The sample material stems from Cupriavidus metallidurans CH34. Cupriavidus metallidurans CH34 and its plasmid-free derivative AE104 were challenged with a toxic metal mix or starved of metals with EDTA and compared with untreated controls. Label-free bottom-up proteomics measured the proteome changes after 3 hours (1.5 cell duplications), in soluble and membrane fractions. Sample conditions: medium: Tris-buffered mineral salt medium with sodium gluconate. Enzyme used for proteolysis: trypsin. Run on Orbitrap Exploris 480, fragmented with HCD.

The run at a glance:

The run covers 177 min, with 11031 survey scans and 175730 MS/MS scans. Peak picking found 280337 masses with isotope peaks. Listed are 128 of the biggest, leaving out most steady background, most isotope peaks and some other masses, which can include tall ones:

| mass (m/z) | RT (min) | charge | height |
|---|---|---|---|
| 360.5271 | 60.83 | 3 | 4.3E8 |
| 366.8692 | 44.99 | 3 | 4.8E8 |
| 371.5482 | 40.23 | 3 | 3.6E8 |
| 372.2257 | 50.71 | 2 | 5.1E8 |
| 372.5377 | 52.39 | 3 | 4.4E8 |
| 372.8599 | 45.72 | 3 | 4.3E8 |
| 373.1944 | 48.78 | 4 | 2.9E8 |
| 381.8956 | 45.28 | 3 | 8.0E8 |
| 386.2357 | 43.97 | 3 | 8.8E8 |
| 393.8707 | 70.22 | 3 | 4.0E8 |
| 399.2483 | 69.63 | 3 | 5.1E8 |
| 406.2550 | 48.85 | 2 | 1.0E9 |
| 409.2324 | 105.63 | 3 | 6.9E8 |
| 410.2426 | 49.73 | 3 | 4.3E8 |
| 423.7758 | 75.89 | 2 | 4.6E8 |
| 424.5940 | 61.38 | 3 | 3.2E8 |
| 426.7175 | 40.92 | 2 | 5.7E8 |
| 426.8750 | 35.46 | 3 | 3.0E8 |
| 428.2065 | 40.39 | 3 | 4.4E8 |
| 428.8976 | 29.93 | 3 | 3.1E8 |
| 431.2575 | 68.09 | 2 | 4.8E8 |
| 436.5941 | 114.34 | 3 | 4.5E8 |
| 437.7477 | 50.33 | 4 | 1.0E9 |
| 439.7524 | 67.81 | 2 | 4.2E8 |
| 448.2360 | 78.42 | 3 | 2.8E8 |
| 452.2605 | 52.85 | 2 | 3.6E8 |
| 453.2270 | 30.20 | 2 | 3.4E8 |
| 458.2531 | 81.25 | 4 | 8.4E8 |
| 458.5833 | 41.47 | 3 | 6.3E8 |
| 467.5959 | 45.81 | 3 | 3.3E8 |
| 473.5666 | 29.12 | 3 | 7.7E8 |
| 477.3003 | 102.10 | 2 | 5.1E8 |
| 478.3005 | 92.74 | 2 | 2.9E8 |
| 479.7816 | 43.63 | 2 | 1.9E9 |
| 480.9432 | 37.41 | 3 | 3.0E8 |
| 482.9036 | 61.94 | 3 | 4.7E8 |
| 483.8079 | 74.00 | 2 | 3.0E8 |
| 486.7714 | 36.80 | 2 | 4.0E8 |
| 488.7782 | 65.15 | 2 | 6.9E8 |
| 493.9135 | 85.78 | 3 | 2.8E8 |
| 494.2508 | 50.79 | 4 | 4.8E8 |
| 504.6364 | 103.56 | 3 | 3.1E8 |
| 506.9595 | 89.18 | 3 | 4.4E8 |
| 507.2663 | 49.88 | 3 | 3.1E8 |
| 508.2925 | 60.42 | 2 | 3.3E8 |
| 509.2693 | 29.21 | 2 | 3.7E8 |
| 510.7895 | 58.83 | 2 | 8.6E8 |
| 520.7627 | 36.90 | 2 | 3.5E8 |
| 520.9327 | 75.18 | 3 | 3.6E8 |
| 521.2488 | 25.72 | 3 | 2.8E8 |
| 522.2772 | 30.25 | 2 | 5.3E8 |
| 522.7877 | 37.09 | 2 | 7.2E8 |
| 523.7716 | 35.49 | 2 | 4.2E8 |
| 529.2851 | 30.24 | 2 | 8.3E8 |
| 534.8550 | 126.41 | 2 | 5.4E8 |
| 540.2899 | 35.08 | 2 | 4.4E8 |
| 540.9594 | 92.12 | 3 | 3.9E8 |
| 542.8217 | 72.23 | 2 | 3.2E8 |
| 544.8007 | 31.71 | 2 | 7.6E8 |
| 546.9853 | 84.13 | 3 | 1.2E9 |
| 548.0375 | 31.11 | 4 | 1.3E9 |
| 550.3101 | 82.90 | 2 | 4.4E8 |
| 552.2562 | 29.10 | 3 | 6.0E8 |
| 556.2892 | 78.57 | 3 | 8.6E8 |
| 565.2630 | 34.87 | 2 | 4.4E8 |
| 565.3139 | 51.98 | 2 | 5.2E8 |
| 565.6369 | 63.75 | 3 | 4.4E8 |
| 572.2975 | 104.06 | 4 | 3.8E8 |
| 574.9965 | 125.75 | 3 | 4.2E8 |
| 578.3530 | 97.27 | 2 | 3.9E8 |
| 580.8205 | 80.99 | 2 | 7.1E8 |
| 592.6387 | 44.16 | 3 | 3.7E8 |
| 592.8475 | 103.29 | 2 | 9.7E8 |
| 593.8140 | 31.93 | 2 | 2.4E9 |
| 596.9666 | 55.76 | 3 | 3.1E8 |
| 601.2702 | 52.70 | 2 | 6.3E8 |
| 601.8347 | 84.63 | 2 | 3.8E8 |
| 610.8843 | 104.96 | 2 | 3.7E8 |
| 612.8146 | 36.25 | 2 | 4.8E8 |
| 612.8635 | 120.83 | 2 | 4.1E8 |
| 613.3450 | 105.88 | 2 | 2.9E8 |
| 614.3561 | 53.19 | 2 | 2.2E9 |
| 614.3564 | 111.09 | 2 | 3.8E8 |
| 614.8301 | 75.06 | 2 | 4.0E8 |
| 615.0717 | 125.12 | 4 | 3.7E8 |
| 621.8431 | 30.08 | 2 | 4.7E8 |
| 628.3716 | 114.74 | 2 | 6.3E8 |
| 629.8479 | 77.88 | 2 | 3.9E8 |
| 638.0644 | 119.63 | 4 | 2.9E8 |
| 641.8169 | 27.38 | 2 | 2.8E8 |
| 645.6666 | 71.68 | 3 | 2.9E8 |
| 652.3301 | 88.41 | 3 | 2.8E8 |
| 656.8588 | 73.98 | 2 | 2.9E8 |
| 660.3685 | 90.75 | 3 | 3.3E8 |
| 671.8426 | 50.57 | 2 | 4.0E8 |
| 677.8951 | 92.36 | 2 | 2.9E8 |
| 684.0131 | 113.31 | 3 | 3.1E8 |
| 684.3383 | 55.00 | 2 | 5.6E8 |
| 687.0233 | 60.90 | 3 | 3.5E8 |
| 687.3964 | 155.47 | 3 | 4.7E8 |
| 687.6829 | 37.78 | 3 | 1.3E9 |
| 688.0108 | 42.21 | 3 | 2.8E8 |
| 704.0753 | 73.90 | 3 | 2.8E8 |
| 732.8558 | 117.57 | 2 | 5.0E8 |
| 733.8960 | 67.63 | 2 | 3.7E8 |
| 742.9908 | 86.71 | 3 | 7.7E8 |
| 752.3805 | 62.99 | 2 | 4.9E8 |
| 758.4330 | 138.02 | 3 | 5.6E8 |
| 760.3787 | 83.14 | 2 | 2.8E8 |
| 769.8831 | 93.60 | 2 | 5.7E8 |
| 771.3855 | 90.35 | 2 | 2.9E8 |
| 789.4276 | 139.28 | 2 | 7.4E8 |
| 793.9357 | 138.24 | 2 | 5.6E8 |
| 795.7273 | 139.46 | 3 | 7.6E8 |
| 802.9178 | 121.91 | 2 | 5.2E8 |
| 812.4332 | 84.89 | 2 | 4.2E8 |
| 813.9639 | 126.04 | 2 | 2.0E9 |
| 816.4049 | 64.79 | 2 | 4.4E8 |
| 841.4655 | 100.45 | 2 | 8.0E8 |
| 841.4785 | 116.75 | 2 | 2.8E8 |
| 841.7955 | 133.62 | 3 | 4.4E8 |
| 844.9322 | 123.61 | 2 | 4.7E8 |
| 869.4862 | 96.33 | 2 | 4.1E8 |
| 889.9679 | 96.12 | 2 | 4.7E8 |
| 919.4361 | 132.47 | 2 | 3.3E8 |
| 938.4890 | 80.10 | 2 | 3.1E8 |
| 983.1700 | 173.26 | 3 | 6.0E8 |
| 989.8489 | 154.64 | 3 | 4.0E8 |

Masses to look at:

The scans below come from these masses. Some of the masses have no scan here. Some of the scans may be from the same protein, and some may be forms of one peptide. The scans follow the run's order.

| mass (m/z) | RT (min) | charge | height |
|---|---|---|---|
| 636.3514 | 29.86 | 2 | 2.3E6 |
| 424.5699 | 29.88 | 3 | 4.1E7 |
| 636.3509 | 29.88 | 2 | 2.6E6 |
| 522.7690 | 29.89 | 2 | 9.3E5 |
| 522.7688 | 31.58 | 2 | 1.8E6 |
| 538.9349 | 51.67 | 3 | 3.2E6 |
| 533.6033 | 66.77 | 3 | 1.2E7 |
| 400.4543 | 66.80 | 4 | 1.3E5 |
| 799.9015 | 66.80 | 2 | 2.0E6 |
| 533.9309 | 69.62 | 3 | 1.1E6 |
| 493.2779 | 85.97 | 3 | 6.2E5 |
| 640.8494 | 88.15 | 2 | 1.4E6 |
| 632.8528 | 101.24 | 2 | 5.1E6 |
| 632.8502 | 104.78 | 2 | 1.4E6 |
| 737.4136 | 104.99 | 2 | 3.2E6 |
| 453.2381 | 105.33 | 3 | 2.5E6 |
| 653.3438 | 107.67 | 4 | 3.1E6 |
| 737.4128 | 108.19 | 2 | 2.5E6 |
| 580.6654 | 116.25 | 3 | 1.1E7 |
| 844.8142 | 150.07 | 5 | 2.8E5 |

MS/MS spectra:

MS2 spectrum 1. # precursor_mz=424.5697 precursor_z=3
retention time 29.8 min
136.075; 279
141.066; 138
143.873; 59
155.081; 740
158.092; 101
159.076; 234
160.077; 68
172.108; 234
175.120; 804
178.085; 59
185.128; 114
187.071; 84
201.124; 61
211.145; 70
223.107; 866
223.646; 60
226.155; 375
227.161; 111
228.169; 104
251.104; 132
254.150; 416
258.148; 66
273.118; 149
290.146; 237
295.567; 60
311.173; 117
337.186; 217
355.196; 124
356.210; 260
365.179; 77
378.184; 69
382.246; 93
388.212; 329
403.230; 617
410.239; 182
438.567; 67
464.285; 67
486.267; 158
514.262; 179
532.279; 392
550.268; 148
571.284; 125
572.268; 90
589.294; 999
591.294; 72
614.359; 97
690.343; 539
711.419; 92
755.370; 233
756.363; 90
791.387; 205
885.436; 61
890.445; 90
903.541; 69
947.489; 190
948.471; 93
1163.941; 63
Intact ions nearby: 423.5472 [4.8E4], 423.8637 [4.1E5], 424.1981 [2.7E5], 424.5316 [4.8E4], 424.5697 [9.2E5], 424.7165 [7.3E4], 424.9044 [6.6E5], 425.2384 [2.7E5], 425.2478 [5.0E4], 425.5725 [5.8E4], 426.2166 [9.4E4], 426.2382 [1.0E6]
Identified fragments: 141.066: internal TG-H2O, 155.081: internal PG, 158.092: y1-NH3, 159.076: internal TG, 175.120: y1, 187.071: internal GE, 201.124: internal VT, 211.145: b2-NH3, 226.155: internal KP, 228.169: b2, 254.150: internal PGV, 273.118: y2-NH3, 290.146: y2, 355.196: internal PGVT, 382.246: b4, 403.230: y3, 464.285: b5-NH3, 514.262: y4-H2O, 532.279: y4, 571.284: y5-H2O, 572.268: y5-NH3, 589.294: y5, 690.343: y6, 791.387: y7, 890.445: y8, 947.489: y9
Peptide: VKPGVTTGELDR, confident, 99%

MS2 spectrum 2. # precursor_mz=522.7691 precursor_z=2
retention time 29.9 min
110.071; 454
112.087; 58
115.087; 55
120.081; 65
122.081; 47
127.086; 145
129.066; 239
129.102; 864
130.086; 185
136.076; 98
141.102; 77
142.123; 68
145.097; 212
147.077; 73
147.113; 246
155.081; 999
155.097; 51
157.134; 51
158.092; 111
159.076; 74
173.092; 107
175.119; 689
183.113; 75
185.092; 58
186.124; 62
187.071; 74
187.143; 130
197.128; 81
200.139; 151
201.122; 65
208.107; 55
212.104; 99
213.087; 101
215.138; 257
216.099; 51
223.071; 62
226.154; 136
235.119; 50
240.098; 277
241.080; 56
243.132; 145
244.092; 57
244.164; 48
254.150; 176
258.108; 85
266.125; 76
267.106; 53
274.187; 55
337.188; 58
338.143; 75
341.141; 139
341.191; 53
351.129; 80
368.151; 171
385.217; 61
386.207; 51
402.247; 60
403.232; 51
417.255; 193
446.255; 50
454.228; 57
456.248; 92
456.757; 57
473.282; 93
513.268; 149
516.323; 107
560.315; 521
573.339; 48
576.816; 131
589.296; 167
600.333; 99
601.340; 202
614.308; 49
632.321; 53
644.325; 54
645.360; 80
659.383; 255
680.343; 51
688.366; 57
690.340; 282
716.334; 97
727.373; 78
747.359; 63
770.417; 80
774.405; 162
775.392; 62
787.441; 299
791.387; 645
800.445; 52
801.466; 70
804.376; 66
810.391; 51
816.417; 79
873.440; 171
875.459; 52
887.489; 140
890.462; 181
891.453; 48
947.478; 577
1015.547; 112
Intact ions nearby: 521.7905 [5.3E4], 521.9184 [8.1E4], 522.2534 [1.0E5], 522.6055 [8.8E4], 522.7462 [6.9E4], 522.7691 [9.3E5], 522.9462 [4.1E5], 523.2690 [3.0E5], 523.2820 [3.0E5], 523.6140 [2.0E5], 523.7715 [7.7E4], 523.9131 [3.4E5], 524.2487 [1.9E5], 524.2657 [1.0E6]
Relative to scan 1, this peptide measures about 227.16 Da lighter. Recurring here: scan 1's y1, y3, y5, y6, y7, y8 and y9. Shifted by that mass: that scan's b4 to 155.081 (b2 here).
Identified fragments: 112.087: immonium R-NH3, 127.086: a2, 155.081: b2, 158.092: y1-NH3, 175.119: y1, 226.154: a3, 254.150: b3, 337.188: b4-H2O, 385.217: y3-H2O, 386.207: y3-NH3, 403.232: y3, 456.248: b5, 513.268: b6, 589.296: y5, 690.340: y6, 791.387: y7, 873.440: y8-NH3, 890.462: y8, 947.478: y9
Peptide: PGVTTGELDR, confident, 99%

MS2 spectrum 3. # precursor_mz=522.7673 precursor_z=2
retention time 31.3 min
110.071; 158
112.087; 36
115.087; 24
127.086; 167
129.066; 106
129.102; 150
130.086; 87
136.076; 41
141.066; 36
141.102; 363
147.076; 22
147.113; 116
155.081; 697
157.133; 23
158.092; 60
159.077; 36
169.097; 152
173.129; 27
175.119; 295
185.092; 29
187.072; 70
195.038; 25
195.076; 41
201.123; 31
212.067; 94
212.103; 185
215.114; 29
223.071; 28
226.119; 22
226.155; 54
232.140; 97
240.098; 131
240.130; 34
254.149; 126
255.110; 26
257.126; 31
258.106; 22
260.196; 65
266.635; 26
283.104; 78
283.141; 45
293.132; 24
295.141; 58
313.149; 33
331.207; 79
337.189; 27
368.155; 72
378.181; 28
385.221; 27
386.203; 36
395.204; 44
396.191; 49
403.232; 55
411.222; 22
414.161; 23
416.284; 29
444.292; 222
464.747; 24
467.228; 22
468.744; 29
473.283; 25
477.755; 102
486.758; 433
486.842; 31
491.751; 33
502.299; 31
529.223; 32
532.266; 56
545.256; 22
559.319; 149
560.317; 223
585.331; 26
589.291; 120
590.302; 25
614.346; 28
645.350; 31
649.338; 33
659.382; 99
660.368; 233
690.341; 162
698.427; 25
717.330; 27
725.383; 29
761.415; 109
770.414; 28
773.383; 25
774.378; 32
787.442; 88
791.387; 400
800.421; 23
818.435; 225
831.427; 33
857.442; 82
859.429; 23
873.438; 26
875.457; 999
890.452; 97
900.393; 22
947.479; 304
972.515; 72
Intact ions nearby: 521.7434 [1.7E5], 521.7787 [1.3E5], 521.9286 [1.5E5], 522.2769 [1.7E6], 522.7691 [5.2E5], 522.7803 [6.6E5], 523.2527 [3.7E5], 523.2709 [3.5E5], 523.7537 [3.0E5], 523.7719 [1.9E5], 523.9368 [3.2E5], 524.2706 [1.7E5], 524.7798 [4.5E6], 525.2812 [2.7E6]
The same precursor as scan 2. Shared peaks include scan 2's b3, y1, y3, y5, y6, y7, y8 and y9.
Identified fragments: 112.087: immonium R-NH3, 127.086: a2, 155.081: b2, 158.092: y1-NH3, 175.119: y1, 226.155: a3, 254.149: b3, 337.189: b4-H2O, 385.221: y3-H2O, 386.203: y3-NH3, 396.191: y7++, 403.232: y3, 532.266: y4, 589.291: y5, 690.341: y6, 773.383: y7-H2O, 791.387: y7, 873.438: y8-NH3, 890.452: y8, 947.479: y9
Peptide: PGVTTGELDR, confident, 99%

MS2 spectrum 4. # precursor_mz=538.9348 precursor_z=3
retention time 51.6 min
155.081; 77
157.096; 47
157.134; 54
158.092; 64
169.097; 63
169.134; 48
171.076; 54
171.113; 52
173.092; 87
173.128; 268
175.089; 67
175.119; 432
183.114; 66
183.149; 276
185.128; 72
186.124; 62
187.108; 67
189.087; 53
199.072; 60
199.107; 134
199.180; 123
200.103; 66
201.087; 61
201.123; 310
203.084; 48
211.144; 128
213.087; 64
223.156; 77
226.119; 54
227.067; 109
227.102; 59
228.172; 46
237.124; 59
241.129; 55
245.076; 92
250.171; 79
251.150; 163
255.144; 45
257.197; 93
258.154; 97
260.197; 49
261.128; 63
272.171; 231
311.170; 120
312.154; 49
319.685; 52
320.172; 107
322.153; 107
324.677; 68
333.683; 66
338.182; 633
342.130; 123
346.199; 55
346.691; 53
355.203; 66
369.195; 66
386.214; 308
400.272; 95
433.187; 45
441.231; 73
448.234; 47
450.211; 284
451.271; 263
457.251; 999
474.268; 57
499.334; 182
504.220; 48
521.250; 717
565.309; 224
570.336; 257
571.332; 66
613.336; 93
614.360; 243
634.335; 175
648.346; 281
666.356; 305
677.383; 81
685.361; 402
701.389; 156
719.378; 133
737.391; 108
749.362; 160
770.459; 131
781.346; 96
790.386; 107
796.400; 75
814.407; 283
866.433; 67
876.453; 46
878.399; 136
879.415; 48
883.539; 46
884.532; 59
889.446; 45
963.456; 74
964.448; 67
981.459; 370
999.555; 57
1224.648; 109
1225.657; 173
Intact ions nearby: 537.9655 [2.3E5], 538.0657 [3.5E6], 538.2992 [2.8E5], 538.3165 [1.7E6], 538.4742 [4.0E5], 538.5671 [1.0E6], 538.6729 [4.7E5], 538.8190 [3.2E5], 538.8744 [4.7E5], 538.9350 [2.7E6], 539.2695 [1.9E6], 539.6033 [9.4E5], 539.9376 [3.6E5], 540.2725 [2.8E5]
Identified fragments: 155.081: internal TA-H2O, 157.134: internal IA-CO, 158.092: y1-NH3, 173.092: internal TA, 173.128: a2, 175.119: y1, 183.114: b2-H2O, 185.128: internal IA, 200.103: internal AQ, 201.087: internal AE, 201.123: b2, 223.156: internal IH-CO, 227.067: internal ED-H2O, 245.076: internal ED, 251.150: internal IH, 258.154: y2-CH4SO, 261.128: y4++, 320.172: b3-H2O, 322.153: y2, 324.677: b6-H2O++, 333.683: b6++, 338.182: b3, 369.195: b7++, 386.214: y3-CH4SO, 433.187: y3-NH3, 450.211: y3, 451.271: b4, 457.251: y4-CH4SO, 504.220: y4-NH3, 521.250: y4, 565.309: b5, 570.336: y5-CH4SO, 634.335: y5, 648.346: b6-H2O, 666.356: b6, 685.361: y6-CH4SO, 719.378: b7-H2O, 737.391: b7, 749.362: y6, 814.407: y7-CH4SO, 866.433: b8, 878.399: y7, 963.456: b9-H2O, 964.448: b9-NH3, 981.459: b9
Peptide: SIHINTAEDIAQM[Oxidation]R, confident, 99%

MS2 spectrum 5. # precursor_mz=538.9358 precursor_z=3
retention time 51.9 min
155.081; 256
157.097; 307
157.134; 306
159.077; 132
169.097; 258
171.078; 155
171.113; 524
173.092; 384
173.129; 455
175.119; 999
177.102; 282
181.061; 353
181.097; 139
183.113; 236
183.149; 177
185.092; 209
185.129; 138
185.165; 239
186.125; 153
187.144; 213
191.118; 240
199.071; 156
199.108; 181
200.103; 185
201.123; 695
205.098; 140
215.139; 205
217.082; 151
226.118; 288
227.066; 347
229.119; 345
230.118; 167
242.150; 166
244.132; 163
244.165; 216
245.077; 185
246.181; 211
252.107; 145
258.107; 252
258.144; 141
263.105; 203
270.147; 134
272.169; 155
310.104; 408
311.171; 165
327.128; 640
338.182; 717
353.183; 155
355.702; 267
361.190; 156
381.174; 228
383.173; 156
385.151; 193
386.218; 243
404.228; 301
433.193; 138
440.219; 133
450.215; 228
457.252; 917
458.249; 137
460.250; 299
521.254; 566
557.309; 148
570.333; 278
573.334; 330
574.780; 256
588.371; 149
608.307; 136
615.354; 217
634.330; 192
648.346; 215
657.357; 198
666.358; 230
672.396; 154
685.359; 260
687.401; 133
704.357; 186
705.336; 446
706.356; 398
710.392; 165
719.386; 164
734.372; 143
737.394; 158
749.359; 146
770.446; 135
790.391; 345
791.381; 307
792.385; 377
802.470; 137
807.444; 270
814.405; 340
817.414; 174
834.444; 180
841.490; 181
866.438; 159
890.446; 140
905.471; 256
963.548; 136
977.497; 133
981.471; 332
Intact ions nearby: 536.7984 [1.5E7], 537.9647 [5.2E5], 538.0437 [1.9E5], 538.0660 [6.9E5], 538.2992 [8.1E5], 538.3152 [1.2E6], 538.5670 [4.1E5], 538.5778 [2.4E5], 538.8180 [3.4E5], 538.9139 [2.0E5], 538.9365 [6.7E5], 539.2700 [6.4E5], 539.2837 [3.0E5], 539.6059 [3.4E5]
The same precursor as scan 4 and at about the same time. Shared peaks include scan 4's b7, b8, b9, y1, y3, y4, y5 and y6.
Identified fragments: 173.129: a2, 175.119: y1, 183.113: b2-H2O, 201.123: b2, 338.182: b3, 386.218: y3-CH4SO, 433.193: y3-NH3, 450.215: y3, 457.252: y4-CH4SO, 521.254: y4, 570.333: y5-CH4SO, 574.780: b11-NH3++, 634.330: y5, 648.346: b6-H2O, 666.358: b6, 685.359: y6-CH4SO, 719.386: b7-H2O, 737.394: b7, 749.359: y6, 814.405: y7-CH4SO, 866.438: b8, 981.471: b9
Peptide: SIHINTAEDIAQM[Oxidation]R, confident, 99%

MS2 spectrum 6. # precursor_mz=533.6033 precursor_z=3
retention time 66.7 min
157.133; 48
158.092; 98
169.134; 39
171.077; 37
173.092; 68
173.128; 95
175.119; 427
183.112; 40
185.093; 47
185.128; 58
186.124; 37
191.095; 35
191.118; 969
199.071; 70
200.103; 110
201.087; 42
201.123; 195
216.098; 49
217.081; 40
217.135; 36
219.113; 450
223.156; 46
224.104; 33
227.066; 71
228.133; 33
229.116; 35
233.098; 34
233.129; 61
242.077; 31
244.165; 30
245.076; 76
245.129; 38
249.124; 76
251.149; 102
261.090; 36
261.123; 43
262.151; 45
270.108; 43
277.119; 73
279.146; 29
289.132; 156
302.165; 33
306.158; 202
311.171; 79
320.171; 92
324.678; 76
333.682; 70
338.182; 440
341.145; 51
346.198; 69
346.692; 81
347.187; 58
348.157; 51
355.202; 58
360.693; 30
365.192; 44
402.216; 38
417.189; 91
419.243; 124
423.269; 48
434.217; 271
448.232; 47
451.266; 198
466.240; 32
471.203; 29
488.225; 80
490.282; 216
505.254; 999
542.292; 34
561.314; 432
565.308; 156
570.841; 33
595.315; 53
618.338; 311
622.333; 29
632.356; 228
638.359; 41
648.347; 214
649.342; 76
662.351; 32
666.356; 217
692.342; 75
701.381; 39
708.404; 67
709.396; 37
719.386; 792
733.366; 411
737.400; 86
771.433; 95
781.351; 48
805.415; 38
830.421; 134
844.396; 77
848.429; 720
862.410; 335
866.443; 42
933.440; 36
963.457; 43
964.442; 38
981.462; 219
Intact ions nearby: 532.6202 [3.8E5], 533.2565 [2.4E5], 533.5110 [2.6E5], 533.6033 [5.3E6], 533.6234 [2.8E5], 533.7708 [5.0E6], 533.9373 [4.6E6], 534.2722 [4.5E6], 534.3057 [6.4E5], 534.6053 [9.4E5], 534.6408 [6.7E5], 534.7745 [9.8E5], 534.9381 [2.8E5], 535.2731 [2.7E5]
Relative to scan 4, the neutral mass is about 15.99 Da lighter. The peaks in common include that scan's b4, b5, b6, b6++, b7, b8, b9 and y1. Shifted by that mass: that scan's y2 to 306.158, y3 to 434.217, y4 to 505.254, y5 to 618.338, y6 to 733.366.
Identified fragments: 157.133: internal IA-CO, 158.092: y1-NH3, 173.092: internal TA, 173.128: a2, 175.119: y1, 183.112: b2-H2O, 185.128: internal IA, 200.103: internal AQ, 201.087: internal AE, 201.123: b2, 216.098: internal NT, 217.081: internal ED-CO, 223.156: internal IH-CO, 227.066: internal ED-H2O, 228.133: internal IN, 229.116: internal DI, 245.076: internal ED, 251.149: internal IH, 289.132: y2-NH3, 306.158: y2, 320.171: b3-H2O, 324.678: b6-H2O++, 333.682: b6++, 338.182: b3, 365.192: internal HIN, 417.189: y3-NH3, 423.269: a4, 434.217: y3, 451.266: b4, 466.240: internal HINT, 488.225: y4-NH3, 505.254: y4, 565.308: b5, 618.338: y5, 638.359: a6, 648.347: b6-H2O, 666.356: b6, 709.396: a7, 719.386: b7-H2O, 733.366: y6, 737.400: b7, 844.396: y7-H2O, 848.429: b8-H2O, 862.410: y7, 866.443: b8, 933.440: y8, 963.457: b9-H2O, 964.442: b9-NH3, 981.462: b9
Peptide: SIHINTAEDIAQMR, confident, 99%
Probably co-isolated: AFESAAALMR/2 at m/z 533.77, with 219.113: b2, 348.157: b3, 419.243: y3, 490.282: y4, 561.314: y5, 632.356: y6

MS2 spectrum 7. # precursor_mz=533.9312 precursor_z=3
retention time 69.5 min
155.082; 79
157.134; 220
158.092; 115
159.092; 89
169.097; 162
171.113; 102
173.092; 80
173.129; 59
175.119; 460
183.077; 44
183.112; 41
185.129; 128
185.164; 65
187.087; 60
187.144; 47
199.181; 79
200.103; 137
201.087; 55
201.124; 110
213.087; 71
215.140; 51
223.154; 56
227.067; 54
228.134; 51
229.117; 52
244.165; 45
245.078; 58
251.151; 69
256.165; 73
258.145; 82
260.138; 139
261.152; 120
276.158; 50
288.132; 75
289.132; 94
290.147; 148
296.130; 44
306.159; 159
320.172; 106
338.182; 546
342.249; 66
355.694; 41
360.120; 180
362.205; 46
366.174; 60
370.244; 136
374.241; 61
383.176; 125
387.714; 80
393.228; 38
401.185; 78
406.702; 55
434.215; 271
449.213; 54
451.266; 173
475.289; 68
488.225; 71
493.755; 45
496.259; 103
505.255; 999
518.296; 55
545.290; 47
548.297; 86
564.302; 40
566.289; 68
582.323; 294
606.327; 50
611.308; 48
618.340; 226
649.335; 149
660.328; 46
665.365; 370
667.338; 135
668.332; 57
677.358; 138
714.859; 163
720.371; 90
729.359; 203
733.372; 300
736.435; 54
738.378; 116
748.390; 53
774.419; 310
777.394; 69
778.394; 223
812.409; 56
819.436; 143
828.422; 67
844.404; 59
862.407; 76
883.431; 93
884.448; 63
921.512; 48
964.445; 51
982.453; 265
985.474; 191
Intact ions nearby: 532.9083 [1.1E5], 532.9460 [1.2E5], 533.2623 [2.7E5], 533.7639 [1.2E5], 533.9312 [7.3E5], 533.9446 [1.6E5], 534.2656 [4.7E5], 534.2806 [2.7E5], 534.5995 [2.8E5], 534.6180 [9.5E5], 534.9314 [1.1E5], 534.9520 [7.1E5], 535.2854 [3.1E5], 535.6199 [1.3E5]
Relative to scan 6, this peptide measures about 0.98 Da heavier. Recurring here: that scan's b4, y1, y2, y3, y4, y5, y6 and y7. Moved by the same mass: that scan's b5 to 566.289, b6 to 667.338, b7 to 738.378, b9 to 982.453.
Identified fragments: 155.082: internal TA-H2O, 157.134: internal IA-CO, 158.092: y1-NH3, 173.092: internal TA, 173.129: a2, 175.119: y1, 183.077: internal AE-H2O, 183.112: b2-H2O, 185.129: internal IA, 200.103: internal AQ, 201.087: internal AE, 201.124: b2, 223.154: internal IH-CO, 227.067: internal ED-H2O, 229.117: internal IN[Deamidated], 245.078: internal ED, 251.151: internal IH, 289.132: y2-NH3, 306.159: y2, 320.172: b3-H2O, 338.182: b3, 366.174: internal HIN[Deamidated], 434.215: y3, 451.266: b4, 488.225: y4-NH3, 505.255: y4, 566.289: b5, 618.340: y5, 649.335: b6-H2O, 667.338: b6, 720.371: b7-H2O, 733.372: y6, 738.378: b7, 844.404: y7-H2O, 862.407: y7, 964.445: b9-H2O, 982.453: b9
Peptide: SIHIN[Deamidated]TAEDIAQMR, confident, 98%

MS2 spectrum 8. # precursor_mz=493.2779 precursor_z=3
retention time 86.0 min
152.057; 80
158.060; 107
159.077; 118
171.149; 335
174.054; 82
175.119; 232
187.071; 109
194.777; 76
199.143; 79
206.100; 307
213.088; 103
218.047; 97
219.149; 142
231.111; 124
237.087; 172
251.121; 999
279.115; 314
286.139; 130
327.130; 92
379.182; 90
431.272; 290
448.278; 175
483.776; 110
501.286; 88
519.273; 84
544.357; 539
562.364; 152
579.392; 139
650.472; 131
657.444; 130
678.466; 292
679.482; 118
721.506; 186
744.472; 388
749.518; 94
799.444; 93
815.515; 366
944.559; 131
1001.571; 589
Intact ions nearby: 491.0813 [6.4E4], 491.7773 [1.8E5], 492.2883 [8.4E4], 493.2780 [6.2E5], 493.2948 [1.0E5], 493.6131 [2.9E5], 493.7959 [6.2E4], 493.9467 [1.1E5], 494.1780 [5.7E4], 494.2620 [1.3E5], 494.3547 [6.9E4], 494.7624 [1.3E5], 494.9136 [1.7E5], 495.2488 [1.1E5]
Identified fragments: 159.077: internal AS, 171.149: internal VV-CO, 175.119: y1, 187.071: internal GE, 199.143: internal VV, 251.121: a2, 279.115: b2, 286.139: internal VGE, 431.272: y3, 501.286: y9++, 544.357: y4, 657.444: y5, 744.472: y6, 815.515: y7, 944.559: y8, 1001.571: y9
Peptide: MFVVGEASILAK[Carbamidomethyl]R, leaning, 75%; else another sequence or form, doubtful, 25%

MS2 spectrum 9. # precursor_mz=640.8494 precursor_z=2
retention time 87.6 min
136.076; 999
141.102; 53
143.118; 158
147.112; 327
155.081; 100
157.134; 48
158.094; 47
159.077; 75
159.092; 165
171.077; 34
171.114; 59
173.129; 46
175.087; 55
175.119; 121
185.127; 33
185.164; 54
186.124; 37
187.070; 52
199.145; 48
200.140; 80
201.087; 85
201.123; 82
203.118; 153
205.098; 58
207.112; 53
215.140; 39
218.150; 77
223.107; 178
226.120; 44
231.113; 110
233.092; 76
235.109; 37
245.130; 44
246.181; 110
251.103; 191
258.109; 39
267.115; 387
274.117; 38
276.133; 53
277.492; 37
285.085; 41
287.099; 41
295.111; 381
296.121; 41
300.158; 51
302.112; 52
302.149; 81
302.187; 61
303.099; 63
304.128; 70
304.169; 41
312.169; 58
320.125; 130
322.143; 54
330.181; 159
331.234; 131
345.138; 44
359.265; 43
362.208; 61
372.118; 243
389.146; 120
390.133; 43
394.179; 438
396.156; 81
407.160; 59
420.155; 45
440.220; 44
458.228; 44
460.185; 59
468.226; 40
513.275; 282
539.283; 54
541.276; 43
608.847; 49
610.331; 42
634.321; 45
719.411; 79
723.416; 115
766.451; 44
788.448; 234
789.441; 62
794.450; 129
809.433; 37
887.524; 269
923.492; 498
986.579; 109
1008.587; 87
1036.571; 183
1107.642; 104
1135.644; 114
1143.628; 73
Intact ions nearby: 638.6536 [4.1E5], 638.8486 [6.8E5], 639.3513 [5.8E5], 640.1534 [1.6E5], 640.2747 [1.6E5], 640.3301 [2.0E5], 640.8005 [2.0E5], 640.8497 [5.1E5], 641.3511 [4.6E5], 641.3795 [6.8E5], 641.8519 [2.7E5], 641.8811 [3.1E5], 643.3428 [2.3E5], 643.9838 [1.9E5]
Identified fragments: 147.112: y1, 200.140: y2-H2O, 201.123: y2-NH3, 218.150: y2, 231.113: b2-CH4SO, 258.109: internal GEA, 267.115: a2, 295.111: b2, 330.181: b3-CH4SO, 331.234: y3, 345.138: internal GEAS, 394.179: b3, 608.847: p-CH4SO++, 788.448: y8, 887.524: y9, 986.579: y10
Peptide: M[Oxidation]FVVGEASILAK, confident, 99%

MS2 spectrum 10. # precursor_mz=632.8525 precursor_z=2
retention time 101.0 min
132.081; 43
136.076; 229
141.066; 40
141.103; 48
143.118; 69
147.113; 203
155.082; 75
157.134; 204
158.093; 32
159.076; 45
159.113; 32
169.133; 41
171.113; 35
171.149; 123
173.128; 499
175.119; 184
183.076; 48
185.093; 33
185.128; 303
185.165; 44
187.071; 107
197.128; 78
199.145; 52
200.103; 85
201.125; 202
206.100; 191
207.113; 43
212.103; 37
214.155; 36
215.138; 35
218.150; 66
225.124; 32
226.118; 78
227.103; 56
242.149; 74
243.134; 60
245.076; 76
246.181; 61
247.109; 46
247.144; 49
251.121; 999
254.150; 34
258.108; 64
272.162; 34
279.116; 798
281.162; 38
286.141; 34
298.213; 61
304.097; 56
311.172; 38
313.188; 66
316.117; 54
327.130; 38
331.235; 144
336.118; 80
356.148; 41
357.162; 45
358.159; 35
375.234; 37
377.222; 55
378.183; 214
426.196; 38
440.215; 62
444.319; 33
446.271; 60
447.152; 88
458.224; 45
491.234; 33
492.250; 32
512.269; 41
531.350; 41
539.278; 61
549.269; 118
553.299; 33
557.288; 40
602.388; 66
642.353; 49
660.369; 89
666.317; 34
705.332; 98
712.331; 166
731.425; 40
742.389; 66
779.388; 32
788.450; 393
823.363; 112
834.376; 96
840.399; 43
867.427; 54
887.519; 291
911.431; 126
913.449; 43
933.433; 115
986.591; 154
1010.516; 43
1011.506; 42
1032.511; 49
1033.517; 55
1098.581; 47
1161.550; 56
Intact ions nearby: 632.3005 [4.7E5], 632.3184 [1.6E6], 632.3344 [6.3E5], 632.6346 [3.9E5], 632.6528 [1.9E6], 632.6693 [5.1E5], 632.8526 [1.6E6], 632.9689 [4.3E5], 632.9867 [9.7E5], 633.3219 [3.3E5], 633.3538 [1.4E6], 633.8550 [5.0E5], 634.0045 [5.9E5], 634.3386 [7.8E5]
Against scan 9, the neutral mass is about 15.99 Da lighter. Shared peaks include scan 9's y1, y2, y3, y8, y9 and y10. Shifted by that mass: that scan's b2 to 279.116, b3 to 378.183.
Identified fragments: 147.113: y1, 201.125: y2-NH3, 218.150: y2, 251.121: a2, 254.150: internal ASI-H2O, 258.108: internal GEA, 272.162: internal ASI, 279.116: b2, 286.141: internal VGE, 298.213: internal ILA, 331.235: y3, 378.183: b3, 444.319: y4, 531.350: y5, 602.388: y6, 731.425: y7, 788.450: y8, 887.519: y9, 986.591: y10
Peptide: MFVVGEASILAK, confident, 99%

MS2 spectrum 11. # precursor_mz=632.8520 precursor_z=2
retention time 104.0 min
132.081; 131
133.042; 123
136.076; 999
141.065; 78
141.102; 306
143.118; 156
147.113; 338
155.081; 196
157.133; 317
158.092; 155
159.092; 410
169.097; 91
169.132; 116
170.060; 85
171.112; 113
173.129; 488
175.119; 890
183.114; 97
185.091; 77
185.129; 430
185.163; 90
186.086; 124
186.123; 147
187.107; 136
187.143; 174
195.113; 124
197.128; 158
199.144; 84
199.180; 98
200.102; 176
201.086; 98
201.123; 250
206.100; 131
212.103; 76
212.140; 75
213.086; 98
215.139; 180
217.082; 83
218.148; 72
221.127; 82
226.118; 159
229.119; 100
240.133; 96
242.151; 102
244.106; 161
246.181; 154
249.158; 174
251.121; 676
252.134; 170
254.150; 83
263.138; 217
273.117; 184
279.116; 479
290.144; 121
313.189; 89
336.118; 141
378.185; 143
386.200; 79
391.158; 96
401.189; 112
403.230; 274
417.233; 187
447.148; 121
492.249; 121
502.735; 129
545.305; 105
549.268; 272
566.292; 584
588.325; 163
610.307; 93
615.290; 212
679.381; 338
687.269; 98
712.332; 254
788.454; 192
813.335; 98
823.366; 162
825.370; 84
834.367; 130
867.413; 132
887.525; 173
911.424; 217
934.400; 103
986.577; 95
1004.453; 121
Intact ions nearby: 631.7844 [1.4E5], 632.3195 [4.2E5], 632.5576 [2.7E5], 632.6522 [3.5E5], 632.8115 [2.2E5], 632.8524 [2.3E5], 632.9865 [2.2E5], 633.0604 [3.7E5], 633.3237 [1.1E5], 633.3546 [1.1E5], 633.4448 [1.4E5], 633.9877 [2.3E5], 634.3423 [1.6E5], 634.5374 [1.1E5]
The same precursor as scan 10, but 3 min later. Shared peaks include that scan's b2, b3, y1, y2, y8, y9 and y10.
Identified fragments: 147.113: y1, 201.123: y2-NH3, 218.148: y2, 251.121: a2, 279.116: b2, 378.185: b3, 788.454: y8, 887.525: y9, 986.577: y10
Peptide: MFVVGEASILAK, fairly confident, 90%
Probably co-isolated: IAIAGPMSGSVAQYGDMVK/3 at m/z 632.32, with 185.129: b2, 246.181: y2, 492.249: y4, 549.268: y5, 712.332: y6, 911.424: y8

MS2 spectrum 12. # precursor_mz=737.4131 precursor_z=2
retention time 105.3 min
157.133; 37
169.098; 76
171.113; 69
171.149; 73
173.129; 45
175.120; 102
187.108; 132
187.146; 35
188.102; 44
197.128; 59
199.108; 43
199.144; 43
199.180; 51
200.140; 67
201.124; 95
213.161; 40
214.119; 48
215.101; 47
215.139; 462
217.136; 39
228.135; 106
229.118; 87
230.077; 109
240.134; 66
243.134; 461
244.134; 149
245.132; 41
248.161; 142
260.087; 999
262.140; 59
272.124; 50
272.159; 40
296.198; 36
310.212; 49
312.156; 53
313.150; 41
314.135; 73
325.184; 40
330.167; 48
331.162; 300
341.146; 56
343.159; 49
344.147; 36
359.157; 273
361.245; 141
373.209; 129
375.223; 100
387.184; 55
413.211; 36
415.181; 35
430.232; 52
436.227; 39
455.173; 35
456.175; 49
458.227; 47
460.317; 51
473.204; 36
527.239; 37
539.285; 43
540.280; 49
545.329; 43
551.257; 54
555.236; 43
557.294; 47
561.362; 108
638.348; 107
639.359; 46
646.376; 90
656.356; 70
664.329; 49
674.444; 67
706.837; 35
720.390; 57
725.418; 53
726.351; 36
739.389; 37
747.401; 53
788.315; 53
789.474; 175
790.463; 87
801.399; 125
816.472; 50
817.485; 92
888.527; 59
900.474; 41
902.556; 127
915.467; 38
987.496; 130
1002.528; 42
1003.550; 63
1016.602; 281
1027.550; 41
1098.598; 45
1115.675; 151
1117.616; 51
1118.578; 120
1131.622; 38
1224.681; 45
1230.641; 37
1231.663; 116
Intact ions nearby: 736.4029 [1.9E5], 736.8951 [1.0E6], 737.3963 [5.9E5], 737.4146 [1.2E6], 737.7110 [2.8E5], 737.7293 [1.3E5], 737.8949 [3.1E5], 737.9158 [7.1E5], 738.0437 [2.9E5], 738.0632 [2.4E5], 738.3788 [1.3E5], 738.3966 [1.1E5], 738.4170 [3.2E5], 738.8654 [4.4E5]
Identified fragments: 248.161: y2, 260.087: b3, 272.124: internal GDV, 312.156: internal DIT-H2O, 330.167: internal DIT, 331.162: a4, 341.146: b4-H2O, 359.157: b4, 361.245: y3, 430.232: a5, 458.227: b5, 460.317: y4, 561.362: y5, 674.444: y6, 789.474: y7, 902.556: y8, 1016.602: y9, 1115.675: y10
Peptide: SGDVVNLDITVITK, confident, 99%

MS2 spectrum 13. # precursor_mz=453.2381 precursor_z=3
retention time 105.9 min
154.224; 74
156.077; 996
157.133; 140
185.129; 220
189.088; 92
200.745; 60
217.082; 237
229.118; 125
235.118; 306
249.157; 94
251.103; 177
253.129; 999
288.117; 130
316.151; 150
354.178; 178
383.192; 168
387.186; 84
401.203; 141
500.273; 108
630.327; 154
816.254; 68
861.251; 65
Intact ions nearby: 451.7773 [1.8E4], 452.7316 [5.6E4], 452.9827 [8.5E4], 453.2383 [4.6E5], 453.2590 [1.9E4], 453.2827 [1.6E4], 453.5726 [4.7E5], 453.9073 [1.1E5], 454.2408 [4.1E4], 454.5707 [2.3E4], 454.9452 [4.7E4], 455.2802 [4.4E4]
Identified fragments: 156.077: y1, 157.133: a2, 185.129: b2, 189.088: internal SE-CO, 217.082: internal SE, 229.118: internal EV, 235.118: y2-H2O, 253.129: y2, 288.117: internal ASE, 316.151: internal SEV, 354.178: y3, 383.192: b4-H2O, 387.186: internal ASEV, 401.203: b4, 500.273: b5, 630.327: y5
Peptide: LASEVLDYITPH, confident, 99%

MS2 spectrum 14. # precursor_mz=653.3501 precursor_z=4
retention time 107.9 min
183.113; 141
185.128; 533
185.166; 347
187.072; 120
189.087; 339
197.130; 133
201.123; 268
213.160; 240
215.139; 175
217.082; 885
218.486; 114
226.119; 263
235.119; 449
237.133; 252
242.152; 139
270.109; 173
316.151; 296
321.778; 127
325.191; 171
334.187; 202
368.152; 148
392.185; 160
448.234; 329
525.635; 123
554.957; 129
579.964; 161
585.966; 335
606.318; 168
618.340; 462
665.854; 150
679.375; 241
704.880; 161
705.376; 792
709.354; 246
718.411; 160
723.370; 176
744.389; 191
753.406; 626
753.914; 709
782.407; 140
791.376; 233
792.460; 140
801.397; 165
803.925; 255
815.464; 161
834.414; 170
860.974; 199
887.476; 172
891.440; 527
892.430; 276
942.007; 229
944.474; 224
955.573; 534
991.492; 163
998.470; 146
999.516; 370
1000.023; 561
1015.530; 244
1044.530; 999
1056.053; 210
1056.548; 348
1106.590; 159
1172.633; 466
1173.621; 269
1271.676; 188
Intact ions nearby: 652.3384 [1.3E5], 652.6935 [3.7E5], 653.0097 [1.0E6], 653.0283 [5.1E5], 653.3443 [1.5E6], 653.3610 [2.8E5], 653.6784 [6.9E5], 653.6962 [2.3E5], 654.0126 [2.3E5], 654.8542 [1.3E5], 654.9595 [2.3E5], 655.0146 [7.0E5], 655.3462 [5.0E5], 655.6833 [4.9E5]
Identified fragments: 185.128: b2, 316.151: internal SEV, 334.187: internal PHV, 704.880: y13++, 744.389: y14-H2O++, 753.406: y14++, 753.914: y14++ isotope, 791.376: y7, 803.925: y15++, 860.974: b16++, 891.440: b8, 942.007: y17++, 999.516: y18++, 1000.023: y18++ isotope, 1044.530: y10, 1056.053: y19++, 1056.548: y19++ isotope, 1172.633: y11, 1271.676: y12
Peptide: LASEVLDYITPHVKPGVTTGELDR, confident, 99%

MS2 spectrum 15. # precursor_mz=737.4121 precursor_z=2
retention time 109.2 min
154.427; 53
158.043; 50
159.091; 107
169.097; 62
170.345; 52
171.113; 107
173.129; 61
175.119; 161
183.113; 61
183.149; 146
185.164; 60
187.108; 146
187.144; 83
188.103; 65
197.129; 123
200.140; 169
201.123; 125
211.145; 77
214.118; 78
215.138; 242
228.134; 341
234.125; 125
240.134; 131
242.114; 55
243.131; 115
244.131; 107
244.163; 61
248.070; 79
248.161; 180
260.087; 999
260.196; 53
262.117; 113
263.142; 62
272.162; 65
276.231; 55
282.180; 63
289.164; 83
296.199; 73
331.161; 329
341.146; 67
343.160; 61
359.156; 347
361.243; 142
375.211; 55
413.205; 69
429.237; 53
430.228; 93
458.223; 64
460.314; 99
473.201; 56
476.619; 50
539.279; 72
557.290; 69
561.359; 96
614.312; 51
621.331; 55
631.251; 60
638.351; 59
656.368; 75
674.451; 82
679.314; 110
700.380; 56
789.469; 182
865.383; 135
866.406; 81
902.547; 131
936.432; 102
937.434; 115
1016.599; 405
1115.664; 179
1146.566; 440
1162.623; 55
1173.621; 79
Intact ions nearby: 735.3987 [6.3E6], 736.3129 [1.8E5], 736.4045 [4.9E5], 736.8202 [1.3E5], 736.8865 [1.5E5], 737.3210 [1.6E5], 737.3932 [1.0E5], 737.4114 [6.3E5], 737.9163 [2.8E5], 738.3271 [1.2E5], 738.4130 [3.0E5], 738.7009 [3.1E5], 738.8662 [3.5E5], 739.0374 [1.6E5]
The same precursor as scan 12, but 4 min later. The peaks in common include that scan's y3, y4, y5, y6, y7, y8, y9 and y10.
Identified fragments: 248.161: y2, 260.087: b3, 331.161: a4, 341.146: b4-H2O, 343.160: internal NLD, 359.156: b4, 361.243: y3, 429.237: internal DITV, 430.228: a5, 458.223: b5, 460.314: y4, 561.359: y5, 674.451: y6, 789.469: y7, 902.547: y8, 1016.599: y9, 1115.664: y10
Peptide: SGDVVNLDITVITK, confident, 99%
Probably co-isolated: AGVVPLAWGENGFR/2 at m/z 736.89, with 175.119: y1, 228.134: b3, 679.314: y6, 936.432: y8, 1146.566: y10

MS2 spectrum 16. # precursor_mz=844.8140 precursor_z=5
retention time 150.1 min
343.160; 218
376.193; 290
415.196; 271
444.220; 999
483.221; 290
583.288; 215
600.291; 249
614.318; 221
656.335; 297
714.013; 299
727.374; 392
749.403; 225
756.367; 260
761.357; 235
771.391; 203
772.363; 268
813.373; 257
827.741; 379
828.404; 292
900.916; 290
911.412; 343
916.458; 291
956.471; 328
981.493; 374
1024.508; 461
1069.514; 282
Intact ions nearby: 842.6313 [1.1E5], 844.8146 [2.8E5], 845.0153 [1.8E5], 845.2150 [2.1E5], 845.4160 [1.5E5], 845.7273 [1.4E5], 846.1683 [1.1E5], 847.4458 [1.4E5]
Identified fragments: 343.160: b3, 376.193: y7++, 415.196: internal PPGY, 444.220: y4, 483.221: b5-H2O, 600.291: b6, 614.318: y6, 656.335: internal PAPLNY, 761.357: y14-NH3++, 911.412: y8, 1024.508: y9, 1069.514: y20++
Peptide: DVQGTVPAPLNYAPPGYPPFPGAIC[Carbamidomethyl]TSVNDVIC[Carbamidomethyl]HGIPGDR selected as M+1, tentative, 60%; else another sequence or form, tentative, 40%

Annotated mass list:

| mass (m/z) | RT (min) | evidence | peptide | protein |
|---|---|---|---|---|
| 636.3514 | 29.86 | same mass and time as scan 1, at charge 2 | VKPGVTTGELDR | map |
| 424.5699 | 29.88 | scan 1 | VKPGVTTGELDR | map |
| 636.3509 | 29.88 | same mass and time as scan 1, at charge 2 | VKPGVTTGELDR | map |
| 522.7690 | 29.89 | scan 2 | PGVTTGELDR | map |
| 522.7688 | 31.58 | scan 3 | PGVTTGELDR | map |
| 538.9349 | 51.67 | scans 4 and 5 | SIHINTAEDIAQM[Oxidation]R | map |
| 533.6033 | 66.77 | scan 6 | SIHINTAEDIAQMR | map |
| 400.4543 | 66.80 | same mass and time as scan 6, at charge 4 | SIHINTAEDIAQMR | map |
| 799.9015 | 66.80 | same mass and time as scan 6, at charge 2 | SIHINTAEDIAQMR | map |
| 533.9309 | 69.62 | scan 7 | SIHIN[Deamidated]TAEDIAQMR | map |
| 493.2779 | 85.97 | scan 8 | MFVVGEASILAK[Carbamidomethyl]R (uncertain) | map, if the peptide is right |
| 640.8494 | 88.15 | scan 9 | M[Oxidation]FVVGEASILAK | map |
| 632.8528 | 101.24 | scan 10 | MFVVGEASILAK | map |
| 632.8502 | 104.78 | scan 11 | MFVVGEASILAK | map |
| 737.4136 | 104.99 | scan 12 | SGDVVNLDITVITK | map |
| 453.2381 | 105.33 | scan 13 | LASEVLDYITPH | map |
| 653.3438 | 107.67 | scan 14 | LASEVLDYITPHVKPGVTTGELDR | map |
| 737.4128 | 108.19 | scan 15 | SGDVVNLDITVITK | map |
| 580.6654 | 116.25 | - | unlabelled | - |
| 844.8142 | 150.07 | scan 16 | DVQGTVPAPLNYAPPGYPPFPGAIC[Carbamidomethyl]TSVNDVIC[Carbamidomethyl]HGIPGDR selected as M+1 (uncertain) | map, if the peptide is right |

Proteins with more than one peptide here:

- Scans 1, 2, 3, 4, 5, 6, 7, 9, 10, 11, 12, 13, 14 and 15: 7 peptides of Methionine aminopeptidase (map, Q1LNF9). These scans cover residues 2-15, 20-43, 94-107 and 117-128 of its 272 residues. Scans 8 and 16 may belong here too.